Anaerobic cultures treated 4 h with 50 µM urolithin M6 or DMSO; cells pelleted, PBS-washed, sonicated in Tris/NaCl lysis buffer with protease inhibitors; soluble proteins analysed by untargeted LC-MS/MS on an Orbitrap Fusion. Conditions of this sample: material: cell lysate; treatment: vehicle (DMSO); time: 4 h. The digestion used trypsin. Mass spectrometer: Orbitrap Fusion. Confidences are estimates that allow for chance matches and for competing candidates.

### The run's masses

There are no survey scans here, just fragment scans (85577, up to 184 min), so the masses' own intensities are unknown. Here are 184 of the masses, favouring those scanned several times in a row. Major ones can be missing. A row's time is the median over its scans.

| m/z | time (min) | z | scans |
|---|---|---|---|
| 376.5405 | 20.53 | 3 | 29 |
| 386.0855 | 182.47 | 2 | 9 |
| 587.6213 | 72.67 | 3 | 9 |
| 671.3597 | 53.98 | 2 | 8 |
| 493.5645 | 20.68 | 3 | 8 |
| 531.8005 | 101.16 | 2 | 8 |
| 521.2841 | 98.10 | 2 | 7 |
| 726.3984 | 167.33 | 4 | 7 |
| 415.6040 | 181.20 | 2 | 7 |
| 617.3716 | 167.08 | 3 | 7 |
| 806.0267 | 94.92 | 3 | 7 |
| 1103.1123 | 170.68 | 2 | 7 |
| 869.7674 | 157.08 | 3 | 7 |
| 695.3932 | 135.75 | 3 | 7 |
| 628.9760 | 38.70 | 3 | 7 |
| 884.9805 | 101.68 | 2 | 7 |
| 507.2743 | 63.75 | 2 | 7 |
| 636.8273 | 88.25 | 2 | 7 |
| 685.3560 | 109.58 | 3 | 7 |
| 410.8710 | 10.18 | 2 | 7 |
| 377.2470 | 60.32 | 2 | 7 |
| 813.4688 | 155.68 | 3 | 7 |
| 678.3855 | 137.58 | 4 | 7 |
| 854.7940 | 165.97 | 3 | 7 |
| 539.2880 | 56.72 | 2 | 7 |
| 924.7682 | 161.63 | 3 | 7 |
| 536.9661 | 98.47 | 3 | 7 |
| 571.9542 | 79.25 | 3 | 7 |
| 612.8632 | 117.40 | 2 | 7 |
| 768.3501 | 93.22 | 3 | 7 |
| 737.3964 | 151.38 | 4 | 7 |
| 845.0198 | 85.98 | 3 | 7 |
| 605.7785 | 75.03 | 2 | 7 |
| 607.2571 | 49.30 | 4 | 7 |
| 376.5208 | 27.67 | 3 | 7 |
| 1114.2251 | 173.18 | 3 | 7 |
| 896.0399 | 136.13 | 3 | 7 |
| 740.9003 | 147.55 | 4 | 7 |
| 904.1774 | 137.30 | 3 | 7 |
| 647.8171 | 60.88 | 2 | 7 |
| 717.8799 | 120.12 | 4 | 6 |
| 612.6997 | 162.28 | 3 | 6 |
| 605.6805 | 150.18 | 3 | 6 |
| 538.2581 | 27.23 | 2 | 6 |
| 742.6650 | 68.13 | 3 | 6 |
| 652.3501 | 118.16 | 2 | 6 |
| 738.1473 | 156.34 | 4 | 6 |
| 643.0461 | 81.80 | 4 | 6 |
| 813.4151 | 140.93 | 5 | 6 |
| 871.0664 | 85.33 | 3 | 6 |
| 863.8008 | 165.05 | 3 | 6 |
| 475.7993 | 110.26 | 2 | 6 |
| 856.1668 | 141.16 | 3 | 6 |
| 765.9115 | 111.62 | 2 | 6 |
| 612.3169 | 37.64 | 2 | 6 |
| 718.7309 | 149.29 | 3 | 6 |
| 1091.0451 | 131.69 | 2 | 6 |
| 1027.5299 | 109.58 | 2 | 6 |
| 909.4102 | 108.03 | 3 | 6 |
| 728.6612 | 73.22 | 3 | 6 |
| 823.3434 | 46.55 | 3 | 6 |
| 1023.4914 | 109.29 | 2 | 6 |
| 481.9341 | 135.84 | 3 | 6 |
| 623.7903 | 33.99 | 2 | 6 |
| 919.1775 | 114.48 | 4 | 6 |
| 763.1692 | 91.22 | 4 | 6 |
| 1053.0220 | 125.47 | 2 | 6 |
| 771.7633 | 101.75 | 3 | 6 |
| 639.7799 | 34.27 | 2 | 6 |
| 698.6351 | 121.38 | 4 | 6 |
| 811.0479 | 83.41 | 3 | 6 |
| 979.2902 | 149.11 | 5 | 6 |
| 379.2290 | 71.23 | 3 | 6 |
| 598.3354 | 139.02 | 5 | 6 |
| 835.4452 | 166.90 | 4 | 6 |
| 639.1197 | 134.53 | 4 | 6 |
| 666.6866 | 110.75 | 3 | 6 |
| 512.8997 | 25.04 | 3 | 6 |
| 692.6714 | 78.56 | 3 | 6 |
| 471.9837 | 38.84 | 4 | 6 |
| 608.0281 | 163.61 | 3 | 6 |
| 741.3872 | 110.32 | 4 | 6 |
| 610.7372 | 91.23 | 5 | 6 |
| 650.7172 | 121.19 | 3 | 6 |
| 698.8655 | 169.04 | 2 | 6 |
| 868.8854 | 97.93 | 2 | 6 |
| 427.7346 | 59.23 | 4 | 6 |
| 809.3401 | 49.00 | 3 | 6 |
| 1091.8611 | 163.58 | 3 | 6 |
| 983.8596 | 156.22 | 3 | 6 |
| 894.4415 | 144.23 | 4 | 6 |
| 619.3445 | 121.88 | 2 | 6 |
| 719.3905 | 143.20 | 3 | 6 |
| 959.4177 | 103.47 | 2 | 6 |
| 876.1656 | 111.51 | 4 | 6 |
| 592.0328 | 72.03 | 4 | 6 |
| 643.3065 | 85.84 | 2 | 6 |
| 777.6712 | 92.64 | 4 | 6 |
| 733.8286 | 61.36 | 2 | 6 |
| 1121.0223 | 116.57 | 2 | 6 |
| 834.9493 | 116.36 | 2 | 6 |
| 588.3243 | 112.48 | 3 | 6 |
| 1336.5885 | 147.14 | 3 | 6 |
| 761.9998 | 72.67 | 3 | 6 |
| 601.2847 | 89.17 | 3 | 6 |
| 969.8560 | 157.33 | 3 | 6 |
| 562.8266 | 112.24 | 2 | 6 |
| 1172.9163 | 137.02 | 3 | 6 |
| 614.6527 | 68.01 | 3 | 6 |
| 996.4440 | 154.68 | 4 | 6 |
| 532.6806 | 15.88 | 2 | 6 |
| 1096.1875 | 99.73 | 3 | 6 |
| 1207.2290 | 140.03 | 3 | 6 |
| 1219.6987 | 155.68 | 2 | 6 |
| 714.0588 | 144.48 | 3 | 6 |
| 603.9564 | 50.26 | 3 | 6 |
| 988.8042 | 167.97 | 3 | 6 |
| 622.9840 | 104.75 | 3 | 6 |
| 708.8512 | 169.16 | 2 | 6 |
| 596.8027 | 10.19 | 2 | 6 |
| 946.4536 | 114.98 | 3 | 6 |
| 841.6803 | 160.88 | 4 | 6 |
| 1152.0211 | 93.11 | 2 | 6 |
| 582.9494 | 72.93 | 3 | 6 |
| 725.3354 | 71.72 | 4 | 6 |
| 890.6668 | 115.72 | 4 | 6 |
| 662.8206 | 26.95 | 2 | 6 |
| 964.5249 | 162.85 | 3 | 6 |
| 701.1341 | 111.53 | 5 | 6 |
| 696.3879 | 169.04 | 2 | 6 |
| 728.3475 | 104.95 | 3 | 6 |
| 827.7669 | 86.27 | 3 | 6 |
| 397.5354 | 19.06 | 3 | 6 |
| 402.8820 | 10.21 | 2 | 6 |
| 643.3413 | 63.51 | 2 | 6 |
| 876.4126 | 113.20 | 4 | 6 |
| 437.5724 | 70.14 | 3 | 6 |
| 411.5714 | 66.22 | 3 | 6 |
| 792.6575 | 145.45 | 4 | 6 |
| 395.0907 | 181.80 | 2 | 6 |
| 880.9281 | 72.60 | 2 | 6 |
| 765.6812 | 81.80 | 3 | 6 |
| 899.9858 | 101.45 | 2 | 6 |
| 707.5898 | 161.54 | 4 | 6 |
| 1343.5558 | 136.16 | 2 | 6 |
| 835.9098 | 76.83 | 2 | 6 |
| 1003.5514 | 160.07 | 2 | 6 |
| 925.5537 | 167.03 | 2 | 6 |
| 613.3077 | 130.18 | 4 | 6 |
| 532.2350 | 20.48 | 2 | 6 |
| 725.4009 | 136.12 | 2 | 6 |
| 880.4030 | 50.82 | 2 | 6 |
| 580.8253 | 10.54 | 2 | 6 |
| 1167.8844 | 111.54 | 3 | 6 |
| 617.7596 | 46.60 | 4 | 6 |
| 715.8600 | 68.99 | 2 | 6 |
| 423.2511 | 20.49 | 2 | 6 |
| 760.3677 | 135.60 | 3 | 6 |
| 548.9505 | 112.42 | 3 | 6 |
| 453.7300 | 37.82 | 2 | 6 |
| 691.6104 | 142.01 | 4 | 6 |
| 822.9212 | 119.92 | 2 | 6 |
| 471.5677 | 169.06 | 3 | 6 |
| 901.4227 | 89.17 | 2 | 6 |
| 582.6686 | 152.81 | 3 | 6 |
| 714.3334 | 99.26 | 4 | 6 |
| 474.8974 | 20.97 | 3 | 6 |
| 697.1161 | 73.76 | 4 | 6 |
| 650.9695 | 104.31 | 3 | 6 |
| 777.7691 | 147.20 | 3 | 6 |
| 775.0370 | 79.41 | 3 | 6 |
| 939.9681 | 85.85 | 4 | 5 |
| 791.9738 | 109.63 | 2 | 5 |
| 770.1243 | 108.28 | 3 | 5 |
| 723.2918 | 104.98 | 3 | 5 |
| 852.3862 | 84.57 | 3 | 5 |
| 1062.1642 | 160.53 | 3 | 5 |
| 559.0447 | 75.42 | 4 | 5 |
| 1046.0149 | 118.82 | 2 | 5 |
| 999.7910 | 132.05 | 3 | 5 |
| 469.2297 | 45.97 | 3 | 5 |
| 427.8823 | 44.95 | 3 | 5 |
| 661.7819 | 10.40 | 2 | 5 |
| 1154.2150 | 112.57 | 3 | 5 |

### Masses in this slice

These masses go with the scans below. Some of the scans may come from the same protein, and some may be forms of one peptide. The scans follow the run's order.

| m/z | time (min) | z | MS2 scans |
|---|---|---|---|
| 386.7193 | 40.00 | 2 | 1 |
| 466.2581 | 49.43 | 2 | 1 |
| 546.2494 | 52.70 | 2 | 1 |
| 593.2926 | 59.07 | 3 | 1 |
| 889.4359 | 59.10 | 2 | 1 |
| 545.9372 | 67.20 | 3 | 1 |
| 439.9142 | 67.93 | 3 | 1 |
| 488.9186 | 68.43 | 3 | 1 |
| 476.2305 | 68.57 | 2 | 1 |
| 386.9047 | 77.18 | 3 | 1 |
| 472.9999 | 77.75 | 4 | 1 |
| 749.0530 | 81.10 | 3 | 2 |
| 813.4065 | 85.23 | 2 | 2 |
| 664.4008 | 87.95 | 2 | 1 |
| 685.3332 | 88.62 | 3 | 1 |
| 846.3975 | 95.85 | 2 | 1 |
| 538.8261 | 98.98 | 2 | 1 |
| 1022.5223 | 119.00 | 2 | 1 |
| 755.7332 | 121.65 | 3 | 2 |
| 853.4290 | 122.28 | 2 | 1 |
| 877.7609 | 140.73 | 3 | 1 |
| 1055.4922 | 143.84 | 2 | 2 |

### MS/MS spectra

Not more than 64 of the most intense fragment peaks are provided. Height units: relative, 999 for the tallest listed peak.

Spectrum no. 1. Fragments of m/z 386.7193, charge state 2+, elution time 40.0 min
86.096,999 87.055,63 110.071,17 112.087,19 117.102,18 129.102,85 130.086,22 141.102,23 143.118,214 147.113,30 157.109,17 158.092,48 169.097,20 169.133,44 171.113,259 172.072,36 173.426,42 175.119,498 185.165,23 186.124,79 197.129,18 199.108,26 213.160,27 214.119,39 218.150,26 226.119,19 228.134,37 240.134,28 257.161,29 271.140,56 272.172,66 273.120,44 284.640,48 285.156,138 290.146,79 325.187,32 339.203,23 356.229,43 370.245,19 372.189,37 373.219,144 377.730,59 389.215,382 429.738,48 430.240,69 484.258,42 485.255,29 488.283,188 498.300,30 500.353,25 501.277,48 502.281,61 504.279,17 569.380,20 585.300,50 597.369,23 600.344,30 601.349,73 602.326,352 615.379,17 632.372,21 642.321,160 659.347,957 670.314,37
Explained peaks: 175.12: y1; 290.15: y2; 389.22: y3; 488.28: y4; 602.33: y5; 659.35: y6; 171.11: b2; 285.16: b3; 157.11: y1-H2O; 158.09: y1-NH3; 273.12: y2-NH3; 372.19: y3-NH3; 585.30: y5-NH3; 642.32: y6-NH3; 143.12: a2; 257.16: a3; 172.07: int GN; 186.12: int NV-CO; 214.12: int NV; 271.14: int GNV; 86.10: immonium L/I; 87.06: immonium N; 112.09: immonium R-NH3
Possible identities:
1) IGNVVDR (confidence 99%)

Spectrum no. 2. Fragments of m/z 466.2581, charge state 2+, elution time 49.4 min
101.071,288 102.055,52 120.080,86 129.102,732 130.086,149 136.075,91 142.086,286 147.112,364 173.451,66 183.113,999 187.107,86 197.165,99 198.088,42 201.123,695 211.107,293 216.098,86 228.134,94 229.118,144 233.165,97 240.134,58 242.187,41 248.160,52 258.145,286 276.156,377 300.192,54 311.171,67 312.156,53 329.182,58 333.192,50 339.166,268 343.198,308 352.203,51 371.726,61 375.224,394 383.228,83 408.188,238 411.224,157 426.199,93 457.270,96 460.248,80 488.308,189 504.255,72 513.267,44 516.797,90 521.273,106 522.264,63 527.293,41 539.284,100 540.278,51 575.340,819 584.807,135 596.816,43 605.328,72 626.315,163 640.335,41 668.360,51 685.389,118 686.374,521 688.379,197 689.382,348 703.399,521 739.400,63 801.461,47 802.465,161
Explained peaks: 147.11: y1; 276.16: y2; 375.22: y3; 488.31: y4; 575.34: y5; 703.40: y6; 352.20: y6^2+; 802.47: y7; 229.12: b2; 129.10: y1-H2O; 130.09: y1-NH3; 258.15: y2-H2O; 685.39: y6-H2O; 686.37: y6-NH3; 343.20: y6-H2O^2+; 211.11: b2-H2O; 339.17: b3-H2O; 426.20: b4-H2O; 539.28: b5-H2O; 102.06: a1; 201.12: a2; 329.18: a3; 198.09: int QS-H2O; 216.10: int QS; 228.13: int VQ; 300.19: int SLV; 101.07: immonium Q
Possible identities:
1) EVQSLVEK (confidence 99%)

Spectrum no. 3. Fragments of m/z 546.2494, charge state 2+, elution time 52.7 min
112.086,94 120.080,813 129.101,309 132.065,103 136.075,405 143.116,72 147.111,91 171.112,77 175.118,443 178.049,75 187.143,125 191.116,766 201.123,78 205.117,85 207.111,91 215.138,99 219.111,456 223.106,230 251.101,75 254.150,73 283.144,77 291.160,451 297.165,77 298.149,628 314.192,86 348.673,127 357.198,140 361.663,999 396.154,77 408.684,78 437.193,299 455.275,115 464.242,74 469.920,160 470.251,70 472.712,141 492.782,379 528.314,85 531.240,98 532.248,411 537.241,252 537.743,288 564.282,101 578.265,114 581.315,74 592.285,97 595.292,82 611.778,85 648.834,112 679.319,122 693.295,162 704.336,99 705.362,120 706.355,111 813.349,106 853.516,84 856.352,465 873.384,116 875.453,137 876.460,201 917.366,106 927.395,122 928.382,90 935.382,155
Explained peaks: none made
Possible identities: no reliable match

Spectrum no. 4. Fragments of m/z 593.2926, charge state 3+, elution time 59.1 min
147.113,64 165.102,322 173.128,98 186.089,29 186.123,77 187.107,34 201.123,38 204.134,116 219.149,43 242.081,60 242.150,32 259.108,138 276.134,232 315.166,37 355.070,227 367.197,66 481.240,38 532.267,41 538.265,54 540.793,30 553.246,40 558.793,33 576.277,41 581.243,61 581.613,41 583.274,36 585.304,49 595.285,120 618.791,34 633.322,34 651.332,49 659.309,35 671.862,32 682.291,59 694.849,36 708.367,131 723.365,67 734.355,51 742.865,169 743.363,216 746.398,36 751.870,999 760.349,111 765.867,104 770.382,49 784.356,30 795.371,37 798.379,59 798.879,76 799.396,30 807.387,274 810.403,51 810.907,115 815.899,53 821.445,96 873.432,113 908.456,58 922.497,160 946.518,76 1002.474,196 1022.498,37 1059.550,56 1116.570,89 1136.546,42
Explained peaks: 147.11: y1; 204.13: y2; 367.20: y3; 481.24: y4; 595.29: y5; 708.37: y6; 821.45: y7; 922.50: y8; 1059.55: y9; 1116.57: y10; 558.79: y10^2+; 651.33: y12^2+; 694.85: y13^2+; 723.37: y14^2+; 751.87: y15^2+; 815.90: y16^2+; 276.13: b2; 186.12: y2-H2O; 187.11: y2-NH3; 585.30: y11-H2O^2+; 742.87: y15-H2O^2+; 743.36: y15-NH3^2+; 259.11: b2-NH3
Possible identities:
1) FQGGSNAGHTIINNYGK (confidence 99%)

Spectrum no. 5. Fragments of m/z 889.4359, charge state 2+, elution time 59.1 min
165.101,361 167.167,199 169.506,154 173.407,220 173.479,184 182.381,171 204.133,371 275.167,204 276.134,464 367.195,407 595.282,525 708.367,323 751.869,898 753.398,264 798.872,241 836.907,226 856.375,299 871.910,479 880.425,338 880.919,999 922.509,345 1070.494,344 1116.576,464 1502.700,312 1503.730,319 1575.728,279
The same neutral mass as scan 4, at another charge and at about the same time. The peaks in common include scan 4's b2, y2, y3, y5, y6, y8, y10 and y15^2+.
Explained peaks: 204.13: y2; 367.20: y3; 595.28: y5; 708.37: y6; 922.51: y8; 1116.58: y10; 751.87: y15^2+; 276.13: b2; 856.38: b9; 1070.49: b11; 880.43: p-H2O^2+; 880.92: p-NH3^2+
Possible identities:
1) FQGGSNAGHTIINNYGK (confidence 90%)

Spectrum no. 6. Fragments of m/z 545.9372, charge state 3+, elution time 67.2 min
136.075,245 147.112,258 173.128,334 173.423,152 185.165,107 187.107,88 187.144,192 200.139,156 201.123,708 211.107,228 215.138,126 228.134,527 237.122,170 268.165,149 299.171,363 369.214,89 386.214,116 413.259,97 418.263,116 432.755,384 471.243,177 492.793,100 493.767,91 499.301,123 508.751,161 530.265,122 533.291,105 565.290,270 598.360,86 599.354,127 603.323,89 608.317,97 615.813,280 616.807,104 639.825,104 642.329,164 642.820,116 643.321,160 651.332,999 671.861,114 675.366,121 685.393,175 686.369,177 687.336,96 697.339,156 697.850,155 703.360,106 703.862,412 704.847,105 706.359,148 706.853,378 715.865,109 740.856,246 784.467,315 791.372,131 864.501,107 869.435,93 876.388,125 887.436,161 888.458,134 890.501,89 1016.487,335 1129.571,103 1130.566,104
Explained peaks: none made
Possible identities: unassigned

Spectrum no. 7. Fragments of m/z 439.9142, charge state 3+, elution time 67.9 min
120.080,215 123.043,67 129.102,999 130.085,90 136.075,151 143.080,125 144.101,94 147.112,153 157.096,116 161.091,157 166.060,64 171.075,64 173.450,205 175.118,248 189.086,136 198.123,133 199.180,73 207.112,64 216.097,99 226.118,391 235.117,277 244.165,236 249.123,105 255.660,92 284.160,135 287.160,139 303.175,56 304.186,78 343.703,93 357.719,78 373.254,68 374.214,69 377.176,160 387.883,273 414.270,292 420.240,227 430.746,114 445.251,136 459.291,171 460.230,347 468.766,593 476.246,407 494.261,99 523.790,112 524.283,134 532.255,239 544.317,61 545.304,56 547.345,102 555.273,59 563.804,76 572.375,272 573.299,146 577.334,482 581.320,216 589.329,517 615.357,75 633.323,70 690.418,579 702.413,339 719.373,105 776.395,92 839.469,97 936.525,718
Explained peaks: 175.12: y1; 377.18: y3; 476.25: y4; 589.33: y5; 702.41: y6; 839.47: y7; 420.24: y7^2+; 936.53: y8; 468.77: y8^2+; 581.32: y10^2+; 387.88: y10^3+; 157.10: b2; 523.79: y9-H2O^2+; 524.28: y9-NH3^2+; 563.80: b11-NH3^2+; 129.10: a2; 460.23: int PQPH
Possible identities:
1) GVPQPHILVSDR (confidence 99%)

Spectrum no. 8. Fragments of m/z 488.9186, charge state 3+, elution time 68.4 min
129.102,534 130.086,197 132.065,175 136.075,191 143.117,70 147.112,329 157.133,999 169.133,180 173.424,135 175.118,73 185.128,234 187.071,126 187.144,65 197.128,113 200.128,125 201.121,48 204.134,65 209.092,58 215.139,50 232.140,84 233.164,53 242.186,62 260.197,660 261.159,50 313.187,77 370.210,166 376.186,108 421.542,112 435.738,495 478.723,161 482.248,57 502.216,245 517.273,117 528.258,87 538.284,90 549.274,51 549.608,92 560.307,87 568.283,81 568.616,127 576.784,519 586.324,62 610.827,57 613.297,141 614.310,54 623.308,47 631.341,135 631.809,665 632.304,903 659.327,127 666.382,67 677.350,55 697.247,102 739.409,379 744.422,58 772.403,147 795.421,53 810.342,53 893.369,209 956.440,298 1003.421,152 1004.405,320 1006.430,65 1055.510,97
Explained peaks: 147.11: y1; 260.20: y2; 538.28: y4; 666.38: y5; 795.42: y6; 956.44: y7; 478.72: y7^2+; 1055.51: y8; 528.26: y8^2+; 576.78: y9^2+; 185.13: b2; 313.19: b3; 129.10: y1-H2O; 130.09: y1-NH3; 242.19: y2-H2O; 631.81: y10-H2O^2+; 632.30: y10-NH3^2+; 157.13: a2; 169.13: int PV-CO; 197.13: int PV; 136.08: immonium Y
Possible identities:
1) AIQPVC[+58.0055]EKYDIK (confidence 90%)

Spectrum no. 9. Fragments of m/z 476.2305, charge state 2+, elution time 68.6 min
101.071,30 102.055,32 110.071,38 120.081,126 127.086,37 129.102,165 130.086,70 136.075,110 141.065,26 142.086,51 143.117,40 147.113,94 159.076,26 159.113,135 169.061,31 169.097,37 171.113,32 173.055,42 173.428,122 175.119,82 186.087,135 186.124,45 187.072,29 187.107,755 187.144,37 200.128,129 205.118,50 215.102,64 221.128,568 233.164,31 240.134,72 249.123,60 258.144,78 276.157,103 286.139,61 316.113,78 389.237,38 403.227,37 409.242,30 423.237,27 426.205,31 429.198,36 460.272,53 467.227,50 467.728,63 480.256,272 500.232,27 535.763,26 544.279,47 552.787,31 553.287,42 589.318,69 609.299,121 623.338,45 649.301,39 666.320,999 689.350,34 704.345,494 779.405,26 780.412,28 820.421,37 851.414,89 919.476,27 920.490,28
Explained peaks: 175.12: y1; 423.24: y3; 480.26: y4; 609.30: y5; 666.32: y6; 779.41: y7; 173.06: b2; 286.14: b3; 258.14: a3; 467.23: p-H2O^2+; 102.06: immonium E; 120.08: immonium F
Possible identities:
1) DGIGEGFTR (confidence 99%)

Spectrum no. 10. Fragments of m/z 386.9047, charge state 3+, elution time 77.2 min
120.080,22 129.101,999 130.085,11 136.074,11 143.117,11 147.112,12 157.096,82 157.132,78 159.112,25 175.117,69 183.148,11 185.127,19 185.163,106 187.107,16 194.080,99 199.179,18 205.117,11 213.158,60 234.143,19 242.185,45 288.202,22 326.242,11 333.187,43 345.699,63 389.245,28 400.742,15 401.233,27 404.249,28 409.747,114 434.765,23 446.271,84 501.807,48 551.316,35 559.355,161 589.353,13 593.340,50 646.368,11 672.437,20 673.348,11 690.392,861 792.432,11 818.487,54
Explained peaks: 175.12: y1; 288.20: y2; 389.25: y3; 593.34: y5; 690.39: y6; 345.70: y6^2+; 818.49: y7; 409.75: y7^2+; 501.81: y9^2+; 157.10: b2; 400.74: y7-H2O^2+; 401.23: y7-NH3^2+; 129.10: a2; 157.13: int AL-CO; 185.13: int AL; 242.19: int LK; 120.08: immonium F
Possible identities:
1) GVALKPGFTLR (confidence 98%)

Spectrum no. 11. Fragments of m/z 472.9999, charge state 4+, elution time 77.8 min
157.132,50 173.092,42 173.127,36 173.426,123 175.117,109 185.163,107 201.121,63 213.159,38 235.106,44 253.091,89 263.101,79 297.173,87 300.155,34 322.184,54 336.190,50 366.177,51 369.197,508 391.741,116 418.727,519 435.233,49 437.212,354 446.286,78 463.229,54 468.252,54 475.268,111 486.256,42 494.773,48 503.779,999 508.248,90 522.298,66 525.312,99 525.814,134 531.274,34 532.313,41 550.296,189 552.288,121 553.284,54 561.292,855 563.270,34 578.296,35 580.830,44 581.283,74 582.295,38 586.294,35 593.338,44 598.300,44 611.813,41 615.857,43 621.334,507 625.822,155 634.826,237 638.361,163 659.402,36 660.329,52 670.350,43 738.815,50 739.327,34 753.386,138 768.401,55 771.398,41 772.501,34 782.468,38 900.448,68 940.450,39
Explained peaks: 175.12: y1; 369.20: y3; 581.28: y5; 418.73: y7^2+; 475.27: y8^2+; 503.78: y9^2+; 336.19: y9^3+; 561.29: y10^2+; 634.83: y11^2+; 670.35: y12^2+; 322.18: b3; 437.21: b4; 550.30: b5; 621.33: b6; 768.40: b7; 940.45: b9; 553.28: b15^3+; 563.27: y5-H2O; 494.77: y9-H2O^2+; 552.29: y10-H2O^2+; 625.82: y11-H2O^2+; 157.13: a2; 522.30: a5; 593.34: a6; 185.16: int IV-CO; 213.16: int IV; 235.11: int FD-CO; 253.09: int HD; 263.10: int FD; 300.16: int DIA; 366.18: int LHD; 468.25: int VRPD
Possible identities:
1) ALHDIAFDGIVRPDHGR (confidence 99%)

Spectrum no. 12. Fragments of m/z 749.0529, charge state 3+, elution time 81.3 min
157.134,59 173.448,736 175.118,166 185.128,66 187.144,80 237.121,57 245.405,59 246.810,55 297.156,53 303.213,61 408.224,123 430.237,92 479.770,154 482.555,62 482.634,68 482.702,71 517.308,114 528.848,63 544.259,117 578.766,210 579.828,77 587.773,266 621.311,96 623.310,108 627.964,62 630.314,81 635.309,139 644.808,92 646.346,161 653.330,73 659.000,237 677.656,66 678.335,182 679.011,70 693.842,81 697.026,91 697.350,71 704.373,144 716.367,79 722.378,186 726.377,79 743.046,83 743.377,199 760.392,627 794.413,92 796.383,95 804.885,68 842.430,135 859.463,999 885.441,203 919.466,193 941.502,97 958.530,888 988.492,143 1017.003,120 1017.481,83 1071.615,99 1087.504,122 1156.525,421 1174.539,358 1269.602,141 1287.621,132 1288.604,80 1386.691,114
Explained peaks: 175.12: y1; 859.46: y7; 430.24: y7^2+; 958.53: y8; 479.77: y8^2+; 1071.62: y9; 988.49: y17^2+; 1174.54: b10; 587.77: b10^2+; 1287.62: b11; 1386.69: b12; 693.84: b12^2+; 842.43: y7-NH3; 941.50: y8-NH3; 760.39: y13-H2O^2+; 1156.53: b10-H2O; 578.77: b10-H2O^2+; 1269.60: b11-H2O; 635.31: b11-H2O^2+; 743.05: p-H2O^3+; 743.38: p-NH3^3+
Possible identities:
1) RLGFSFVDVDIVIQEKEGR with a potassium ion in place of a proton (+37.956 Da); the site is not settled (confidence 40%)

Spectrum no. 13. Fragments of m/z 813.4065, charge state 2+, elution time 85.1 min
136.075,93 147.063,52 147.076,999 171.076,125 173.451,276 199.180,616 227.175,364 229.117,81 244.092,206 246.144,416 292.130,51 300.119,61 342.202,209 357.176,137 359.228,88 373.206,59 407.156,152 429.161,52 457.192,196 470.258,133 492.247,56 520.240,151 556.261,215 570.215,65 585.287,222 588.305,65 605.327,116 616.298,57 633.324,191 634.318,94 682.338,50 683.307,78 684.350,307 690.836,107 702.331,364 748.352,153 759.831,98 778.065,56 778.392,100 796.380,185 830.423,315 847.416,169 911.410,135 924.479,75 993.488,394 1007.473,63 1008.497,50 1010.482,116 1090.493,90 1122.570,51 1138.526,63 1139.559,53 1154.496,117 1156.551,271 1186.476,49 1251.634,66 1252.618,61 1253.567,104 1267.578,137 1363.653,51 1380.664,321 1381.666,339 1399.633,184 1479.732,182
Explained peaks: 147.08: y1; 246.14: y2; 702.33: y6; 830.42: y7; 993.49: y8; 1156.55: y9; 1399.63: y11; 227.18: b2; 342.20: b3; 470.26: b4; 633.32: b5; 796.38: b6; 924.48: b7; 1122.57: b9; 1380.66: b11; 690.84: b11^2+; 1479.73: b12; 229.12: y2-NH3; 357.18: y3-H2O; 1267.58: y10-NH3; 748.35: y12-NH3^2+; 616.30: b5-NH3; 199.18: a2; 605.33: a5; 244.09: int DQ; 292.13: int QY; 407.16: int DQY; 457.19: int PTEE; 520.24: int LDQY; 556.26: int PTEEV; 570.22: int DQYY; 136.08: immonium Y; 1381.67: b11 iso1
Possible identities:
1) ILDQYYKPTEEVQ (confidence 99%)

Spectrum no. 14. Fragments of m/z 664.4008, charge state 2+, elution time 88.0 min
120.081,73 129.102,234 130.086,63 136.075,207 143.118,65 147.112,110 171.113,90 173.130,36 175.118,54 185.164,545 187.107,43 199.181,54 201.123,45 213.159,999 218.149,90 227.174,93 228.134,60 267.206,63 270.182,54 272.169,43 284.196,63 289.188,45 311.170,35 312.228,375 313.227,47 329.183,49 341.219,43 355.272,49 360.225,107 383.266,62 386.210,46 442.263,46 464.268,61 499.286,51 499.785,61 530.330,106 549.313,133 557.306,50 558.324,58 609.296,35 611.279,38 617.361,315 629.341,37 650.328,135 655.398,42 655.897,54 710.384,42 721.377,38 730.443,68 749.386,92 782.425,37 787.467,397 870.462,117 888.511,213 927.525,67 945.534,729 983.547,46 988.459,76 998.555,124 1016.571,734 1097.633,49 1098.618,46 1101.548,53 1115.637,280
Explained peaks: 147.11: y1; 218.15: y2; 289.19: y3; 360.23: y4; 530.33: y6; 617.36: y7; 730.44: y8; 787.47: y9; 888.51: y10; 945.53: y11; 1016.57: y12; 1115.64: y13; 558.32: y13^2+; 213.16: b2; 312.23: b3; 383.27: b4; 129.10: y1-H2O; 130.09: y1-NH3; 201.12: y2-NH3; 927.53: y11-H2O; 464.27: y11-H2O^2+; 998.56: y12-H2O; 499.79: y12-H2O^2+; 1097.63: y13-H2O; 1098.62: y13-NH3; 549.31: y13-H2O^2+; 185.16: a2; 355.27: a4; 655.40: p-H2O^2+; 655.90: p-NH3^2+; 143.12: int VA-CO; 171.11: int VA; 228.13: int VAG; 284.20: int LVA; 329.18: int VAGT; 341.22: int LVAG
Possible identities:
1) VLVAGTGISGIAAAK (confidence 99%)

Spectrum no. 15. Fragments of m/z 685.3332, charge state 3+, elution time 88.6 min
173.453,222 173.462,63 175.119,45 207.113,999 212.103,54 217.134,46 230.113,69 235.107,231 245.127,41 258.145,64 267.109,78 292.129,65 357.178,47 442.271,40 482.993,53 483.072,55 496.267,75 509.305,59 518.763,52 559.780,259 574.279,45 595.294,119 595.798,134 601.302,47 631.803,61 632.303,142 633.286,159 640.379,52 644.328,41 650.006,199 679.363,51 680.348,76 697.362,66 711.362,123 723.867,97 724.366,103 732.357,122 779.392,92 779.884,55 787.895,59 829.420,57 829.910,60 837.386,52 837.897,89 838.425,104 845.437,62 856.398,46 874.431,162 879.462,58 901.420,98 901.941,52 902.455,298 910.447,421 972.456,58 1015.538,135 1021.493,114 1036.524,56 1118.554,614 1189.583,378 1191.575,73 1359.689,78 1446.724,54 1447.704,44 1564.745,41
Explained peaks: 509.31: y4; 711.36: y6; 874.43: y7; 1021.49: y8; 1118.55: y9; 559.78: y9^2+; 1189.58: y10; 595.29: y10^2+; 1359.69: y12; 680.35: y12^2+; 1446.72: y13; 723.87: y13^2+; 787.90: y14^2+; 838.43: y15^2+; 910.45: y17^2+; 235.11: b2; 292.13: b3; 837.39: b16^2+; 779.39: y14-NH3^2+; 829.42: y15-H2O^2+; 829.91: y15-NH3^2+; 901.94: y17-NH3^2+; 207.11: a2; 212.10: int TQ-H2O; 217.13: int PF-CO; 230.11: int TQ; 245.13: int PF; 258.15: int SGI; 595.80: y10^2+ iso1; 724.37: y13^2+ iso1
Possible identities:
1) SFGSTQSGIAPFYSDKYAK (confidence 99%)

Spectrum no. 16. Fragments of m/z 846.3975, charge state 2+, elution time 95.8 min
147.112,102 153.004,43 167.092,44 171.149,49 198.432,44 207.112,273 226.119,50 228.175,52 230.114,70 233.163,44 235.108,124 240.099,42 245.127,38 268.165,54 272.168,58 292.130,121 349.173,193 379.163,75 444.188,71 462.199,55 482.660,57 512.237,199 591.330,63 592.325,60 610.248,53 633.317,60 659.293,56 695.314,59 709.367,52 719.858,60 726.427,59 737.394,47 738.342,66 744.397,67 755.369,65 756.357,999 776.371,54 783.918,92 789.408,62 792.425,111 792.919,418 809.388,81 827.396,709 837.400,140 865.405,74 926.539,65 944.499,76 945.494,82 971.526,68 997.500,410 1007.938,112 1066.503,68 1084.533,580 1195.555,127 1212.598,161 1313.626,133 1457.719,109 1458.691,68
Compared with scan 15, this peptide measures about 362.20 Da lighter. The peaks in common include scan 15's b2 and b3. Moved by the same mass: that scan's y4 to 147.11 (y1 here), y6 to 349.17 (y3 here), y7 to 512.24 (y4 here), y9 to 756.36 (y6 here), y10 to 827.40 (y7 here).
Explained peaks: 147.11: y1; 349.17: y3; 512.24: y4; 756.36: y6; 827.40: y7; 997.50: y9; 1084.53: y10; 1212.60: y11; 1313.63: y12; 235.11: b2; 292.13: b3; 379.16: b4; 865.41: b9; 738.34: y6-H2O; 809.39: y7-H2O; 1195.56: y11-NH3; 462.20: b5-H2O; 207.11: a2; 837.40: p-H2O^2+; 230.11: int TQ; 245.13: int PF; 610.25: int PFYSD
Possible identities:
1) SFGSTQSGIAPFYSDK (confidence 99%)

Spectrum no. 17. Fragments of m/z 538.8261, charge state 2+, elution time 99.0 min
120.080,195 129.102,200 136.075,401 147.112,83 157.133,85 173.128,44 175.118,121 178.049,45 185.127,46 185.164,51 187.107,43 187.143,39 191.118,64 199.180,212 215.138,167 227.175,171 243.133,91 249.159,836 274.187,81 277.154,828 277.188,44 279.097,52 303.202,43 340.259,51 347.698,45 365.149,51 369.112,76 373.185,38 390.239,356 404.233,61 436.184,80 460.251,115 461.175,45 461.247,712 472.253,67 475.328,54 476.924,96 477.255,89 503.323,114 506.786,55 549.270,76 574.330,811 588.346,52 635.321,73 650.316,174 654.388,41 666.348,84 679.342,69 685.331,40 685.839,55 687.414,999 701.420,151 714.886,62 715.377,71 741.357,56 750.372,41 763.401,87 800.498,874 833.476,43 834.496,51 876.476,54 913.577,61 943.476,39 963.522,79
Explained peaks: 175.12: y1; 461.25: y4; 574.33: y5; 687.41: y6; 800.50: y7; 913.58: y8; 277.15: b2; 390.24: b3; 503.32: b4; 249.16: a2; 475.33: a4; 199.18: int LI-CO; 227.18: int LI; 340.26: int LIL; 136.08: immonium Y
Possible identities:
1) YLILIGQTR (confidence 99%)

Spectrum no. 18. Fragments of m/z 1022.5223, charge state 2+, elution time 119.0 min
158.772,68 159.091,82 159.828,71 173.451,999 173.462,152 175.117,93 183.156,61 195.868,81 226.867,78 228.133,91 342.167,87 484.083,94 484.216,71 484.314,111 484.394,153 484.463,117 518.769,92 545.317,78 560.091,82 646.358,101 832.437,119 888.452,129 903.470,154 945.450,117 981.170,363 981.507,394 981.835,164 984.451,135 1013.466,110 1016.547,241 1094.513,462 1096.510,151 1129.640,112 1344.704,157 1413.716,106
Explained peaks: 175.12: y1; 545.32: y4; 646.36: y5; 832.44: y7; 903.47: y8; 1016.55: y9; 1129.64: y10; 1344.70: y13; 228.13: b2; 159.09: immonium W
Possible identities:
1) INNEAGTGSAILAGETWLAR (confidence 90%)

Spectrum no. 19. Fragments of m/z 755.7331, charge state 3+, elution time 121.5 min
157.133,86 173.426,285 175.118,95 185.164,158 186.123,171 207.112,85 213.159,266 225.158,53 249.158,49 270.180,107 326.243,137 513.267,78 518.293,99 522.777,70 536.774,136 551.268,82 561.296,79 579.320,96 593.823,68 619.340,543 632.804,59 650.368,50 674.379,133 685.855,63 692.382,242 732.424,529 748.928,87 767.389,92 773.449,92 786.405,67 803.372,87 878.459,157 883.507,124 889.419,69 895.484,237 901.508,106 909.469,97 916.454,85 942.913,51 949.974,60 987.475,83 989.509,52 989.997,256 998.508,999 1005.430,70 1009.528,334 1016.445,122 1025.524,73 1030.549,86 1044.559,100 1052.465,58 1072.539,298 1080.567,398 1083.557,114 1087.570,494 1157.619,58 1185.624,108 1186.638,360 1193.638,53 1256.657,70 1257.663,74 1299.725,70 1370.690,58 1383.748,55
Explained peaks: 175.12: y1; 518.29: y4; 619.34: y5; 732.42: y6; 895.48: y7; 1009.53: y8; 1080.57: y9; 1193.64: y10; 949.97: y15^2+; 998.51: y16^2+; 1083.56: y18^2+; 270.18: b3; 909.47: b8; 1072.54: b9; 536.77: b9^2+; 1185.62: b10; 1256.66: b11; 1370.69: b12; 685.86: b12^2+; 767.39: b13^2+; 878.46: y7-NH3; 989.51: y16-H2O^2+; 990.00: y16-NH3^2+; 916.45: b16-NH3^2+; 1257.66: b11 iso1
Possible identities:
1) VGIPEREQYIANYITTLER (confidence 99%)

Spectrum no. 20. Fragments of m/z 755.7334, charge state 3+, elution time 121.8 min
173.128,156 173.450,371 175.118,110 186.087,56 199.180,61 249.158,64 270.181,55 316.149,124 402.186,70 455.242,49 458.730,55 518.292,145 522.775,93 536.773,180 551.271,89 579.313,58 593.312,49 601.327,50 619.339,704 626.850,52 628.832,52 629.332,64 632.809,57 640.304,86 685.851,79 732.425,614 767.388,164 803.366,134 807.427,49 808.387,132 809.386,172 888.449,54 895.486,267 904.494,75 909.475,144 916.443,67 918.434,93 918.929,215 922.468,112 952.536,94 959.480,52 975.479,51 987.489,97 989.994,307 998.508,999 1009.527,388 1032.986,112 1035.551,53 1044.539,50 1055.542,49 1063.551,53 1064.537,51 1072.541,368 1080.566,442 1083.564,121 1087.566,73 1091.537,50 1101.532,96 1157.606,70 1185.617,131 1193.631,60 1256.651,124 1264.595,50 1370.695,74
The same precursor as scan 19 and at about the same time. Shared peaks include that scan's y4, y5, y6, y7, y8, y9, y16^2+ and y18^2+.
Explained peaks: 175.12: y1; 518.29: y4; 619.34: y5; 732.43: y6; 895.49: y7; 1009.53: y8; 1080.57: y9; 998.51: y16^2+; 1083.56: y18^2+; 270.18: b3; 909.48: b8; 455.24: b8^2+; 1072.54: b9; 536.77: b9^2+; 1185.62: b10; 593.31: b10^2+; 1256.65: b11; 628.83: b11^2+; 1370.70: b12; 685.85: b12^2+; 767.39: b13^2+; 601.33: y5-H2O; 1063.55: y9-NH3; 989.99: y16-NH3^2+; 1044.54: a9; 186.09: int AN; 640.30: int PEREQ; 803.37: int PEREQY; 629.33: b11^2+ iso1
Possible identities:
1) VGIPEREQYIANYITTLER (confidence 99%)

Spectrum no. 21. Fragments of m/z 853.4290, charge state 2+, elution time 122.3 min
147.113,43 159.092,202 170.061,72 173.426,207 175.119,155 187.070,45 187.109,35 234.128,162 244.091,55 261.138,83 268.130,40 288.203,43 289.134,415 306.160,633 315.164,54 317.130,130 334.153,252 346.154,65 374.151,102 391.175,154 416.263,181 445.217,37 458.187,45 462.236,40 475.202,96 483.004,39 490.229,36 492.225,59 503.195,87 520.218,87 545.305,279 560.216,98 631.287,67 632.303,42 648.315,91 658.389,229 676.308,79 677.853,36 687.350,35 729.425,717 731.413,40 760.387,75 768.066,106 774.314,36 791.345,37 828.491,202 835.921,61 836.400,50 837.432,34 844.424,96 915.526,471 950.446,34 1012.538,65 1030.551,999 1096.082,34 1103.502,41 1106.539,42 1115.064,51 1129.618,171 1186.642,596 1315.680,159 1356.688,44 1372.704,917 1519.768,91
Explained peaks: 175.12: y1; 288.20: y2; 416.26: y3; 545.31: y4; 658.39: y5; 729.43: y6; 828.49: y7; 915.53: y8; 1030.55: y9; 1129.62: y10; 1186.64: y11; 1315.68: y12; 1372.70: y13; 1519.77: y14; 760.39: y14^2+; 334.15: b2; 391.18: b3; 520.22: b4; 676.31: b6; 1012.54: y9-H2O; 677.85: y13-H2O^2+; 306.16: a2; 492.23: a4; 648.32: a6; 844.42: p-H2O^2+; 187.07: int GE; 187.11: int SV; 244.09: int GEG; 159.09: immonium W
Possible identities:
1) WFGEGVDSVALEQIR (confidence 99%)

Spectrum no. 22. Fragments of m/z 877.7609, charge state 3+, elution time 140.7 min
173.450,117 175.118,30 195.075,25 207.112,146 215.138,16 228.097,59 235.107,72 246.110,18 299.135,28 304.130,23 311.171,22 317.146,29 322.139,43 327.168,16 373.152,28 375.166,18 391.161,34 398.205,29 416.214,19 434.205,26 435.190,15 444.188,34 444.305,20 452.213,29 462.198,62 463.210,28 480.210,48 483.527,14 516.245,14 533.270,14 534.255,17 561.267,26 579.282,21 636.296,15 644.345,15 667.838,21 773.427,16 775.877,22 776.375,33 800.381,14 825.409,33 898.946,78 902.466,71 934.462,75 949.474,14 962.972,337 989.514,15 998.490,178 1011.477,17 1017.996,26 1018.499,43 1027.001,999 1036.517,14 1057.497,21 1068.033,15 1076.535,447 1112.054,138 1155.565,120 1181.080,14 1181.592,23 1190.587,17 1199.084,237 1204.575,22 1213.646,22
Explained peaks: 175.12: y1; 444.31: y3; 773.43: y6; 902.47: y7; 667.84: y11^2+; 775.88: y13^2+; 825.41: y14^2+; 898.95: y15^2+; 934.46: y16^2+; 962.97: y17^2+; 998.49: y18^2+; 1027.00: y19^2+; 1076.54: y20^2+; 1112.05: y21^2+; 1155.57: y22^2+; 1199.08: y23^2+; 235.11: b2; 322.14: b3; 480.21: b5; 579.28: b6; 636.30: b7; 1057.50: y9-NH3; 1018.00: y19-H2O^2+; 1018.50: y19-NH3^2+; 1068.03: y20-NH3^2+; 304.13: b3-H2O; 391.16: b4-H2O; 462.20: b5-H2O; 561.27: b6-H2O; 207.11: a2; 452.21: a5; 228.10: int SSA-H2O; 246.11: int SSA; 776.38: y13^2+ iso1
Possible identities:
1) AYSSAVGAGAFVSELFGDEAEELRR (confidence 99%)

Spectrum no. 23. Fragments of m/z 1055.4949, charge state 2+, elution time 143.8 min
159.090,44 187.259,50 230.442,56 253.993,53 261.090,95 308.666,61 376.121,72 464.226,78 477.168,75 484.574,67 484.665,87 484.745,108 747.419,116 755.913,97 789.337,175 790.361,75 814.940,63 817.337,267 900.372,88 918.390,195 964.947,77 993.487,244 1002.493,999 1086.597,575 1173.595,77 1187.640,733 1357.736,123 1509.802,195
Explained peaks: none made
Possible identities: no reliable match

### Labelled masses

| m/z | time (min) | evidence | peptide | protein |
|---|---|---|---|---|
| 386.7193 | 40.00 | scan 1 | IGNVVDR | aroK |
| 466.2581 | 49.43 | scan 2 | EVQSLVEK | purA |
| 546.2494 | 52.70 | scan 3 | unknown | - |
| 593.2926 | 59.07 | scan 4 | FQGGSNAGHTIINNYGK | purA |
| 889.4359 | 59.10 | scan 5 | FQGGSNAGHTIINNYGK | purA |
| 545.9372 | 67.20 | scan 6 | unknown | - |
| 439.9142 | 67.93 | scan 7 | GVPQPHILVSDR | purA |
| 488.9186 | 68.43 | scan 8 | AIQPVC[+58.0055]EKYDIK | uxuA |
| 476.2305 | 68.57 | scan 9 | DGIGEGFTR | atpB |
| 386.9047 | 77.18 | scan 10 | GVALKPGFTLR | aroK |
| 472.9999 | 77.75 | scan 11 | ALHDIAFDGIVRPDHGR | uxuA |
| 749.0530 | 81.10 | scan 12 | RLGFSFVDVDIVIQEKEGR with a potassium ion in place of a proton (+37.956 Da); the site is not settled (only a guess) | aroK, if the peptide is right |
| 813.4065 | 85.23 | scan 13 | ILDQYYKPTEEVQ | atpB |
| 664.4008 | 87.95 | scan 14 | VLVAGTGISGIAAAK | murD |
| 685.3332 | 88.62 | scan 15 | SFGSTQSGIAPFYSDKYAK | purA |
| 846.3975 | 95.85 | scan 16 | SFGSTQSGIAPFYSDK | purA |
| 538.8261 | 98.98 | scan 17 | YLILIGQTR | murD |
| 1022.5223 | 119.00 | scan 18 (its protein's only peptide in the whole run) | INNEAGTGSAILAGETWLAR | NfeD family protein (A0ABV1DAW8) (rests on one peptide) |
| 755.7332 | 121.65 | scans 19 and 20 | VGIPEREQYIANYITTLER | uxuA |
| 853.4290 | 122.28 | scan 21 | WFGEGVDSVALEQIR | uxuA |
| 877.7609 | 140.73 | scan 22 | AYSSAVGAGAFVSELFGDEAEELRR | purA |
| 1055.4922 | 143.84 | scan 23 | unknown | - |

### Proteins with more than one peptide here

- Scans 1 and 10: 2 peptides of Shikimate kinase (aroK, A0ABV1D353, Enterocloster hominis). These scans cover residues 111-128 of its 219 residues. Scan 12 may belong here too.
- Scans 2, 4, 5, 7, 15, 16 and 22: 6 peptides of Adenylosuccinate synthase (purA, C0D107, [Clostridium] asparagiforme). These scans cover residues 32-48, 81-100, 123-141 and 266-290 of its 303 residues.
- Scans 8, 11, 19, 20 and 21: 4 peptides of Mannonate dehydratase (uxuA, A0AA41FCP2, Enterocloster citroniae). These scans cover residues 7-21, 75-93, 192-203 and 304-320 of its 355 residues.
- Scans 9 and 13: 2 peptides of V-type ATP synthase beta chain (atpB, C0DBJ7, [Clostridium] asparagiforme). These scans cover residues 355-363 and 450-462 of its 462 residues.
- Scans 14 and 17: 2 peptides of UDP-N-acetylmuramoylalanine--D-glutamate ligase (murD, C0D340, [Clostridium] asparagiforme). These scans cover residues 7-21 and 377-385 of its 452 residues.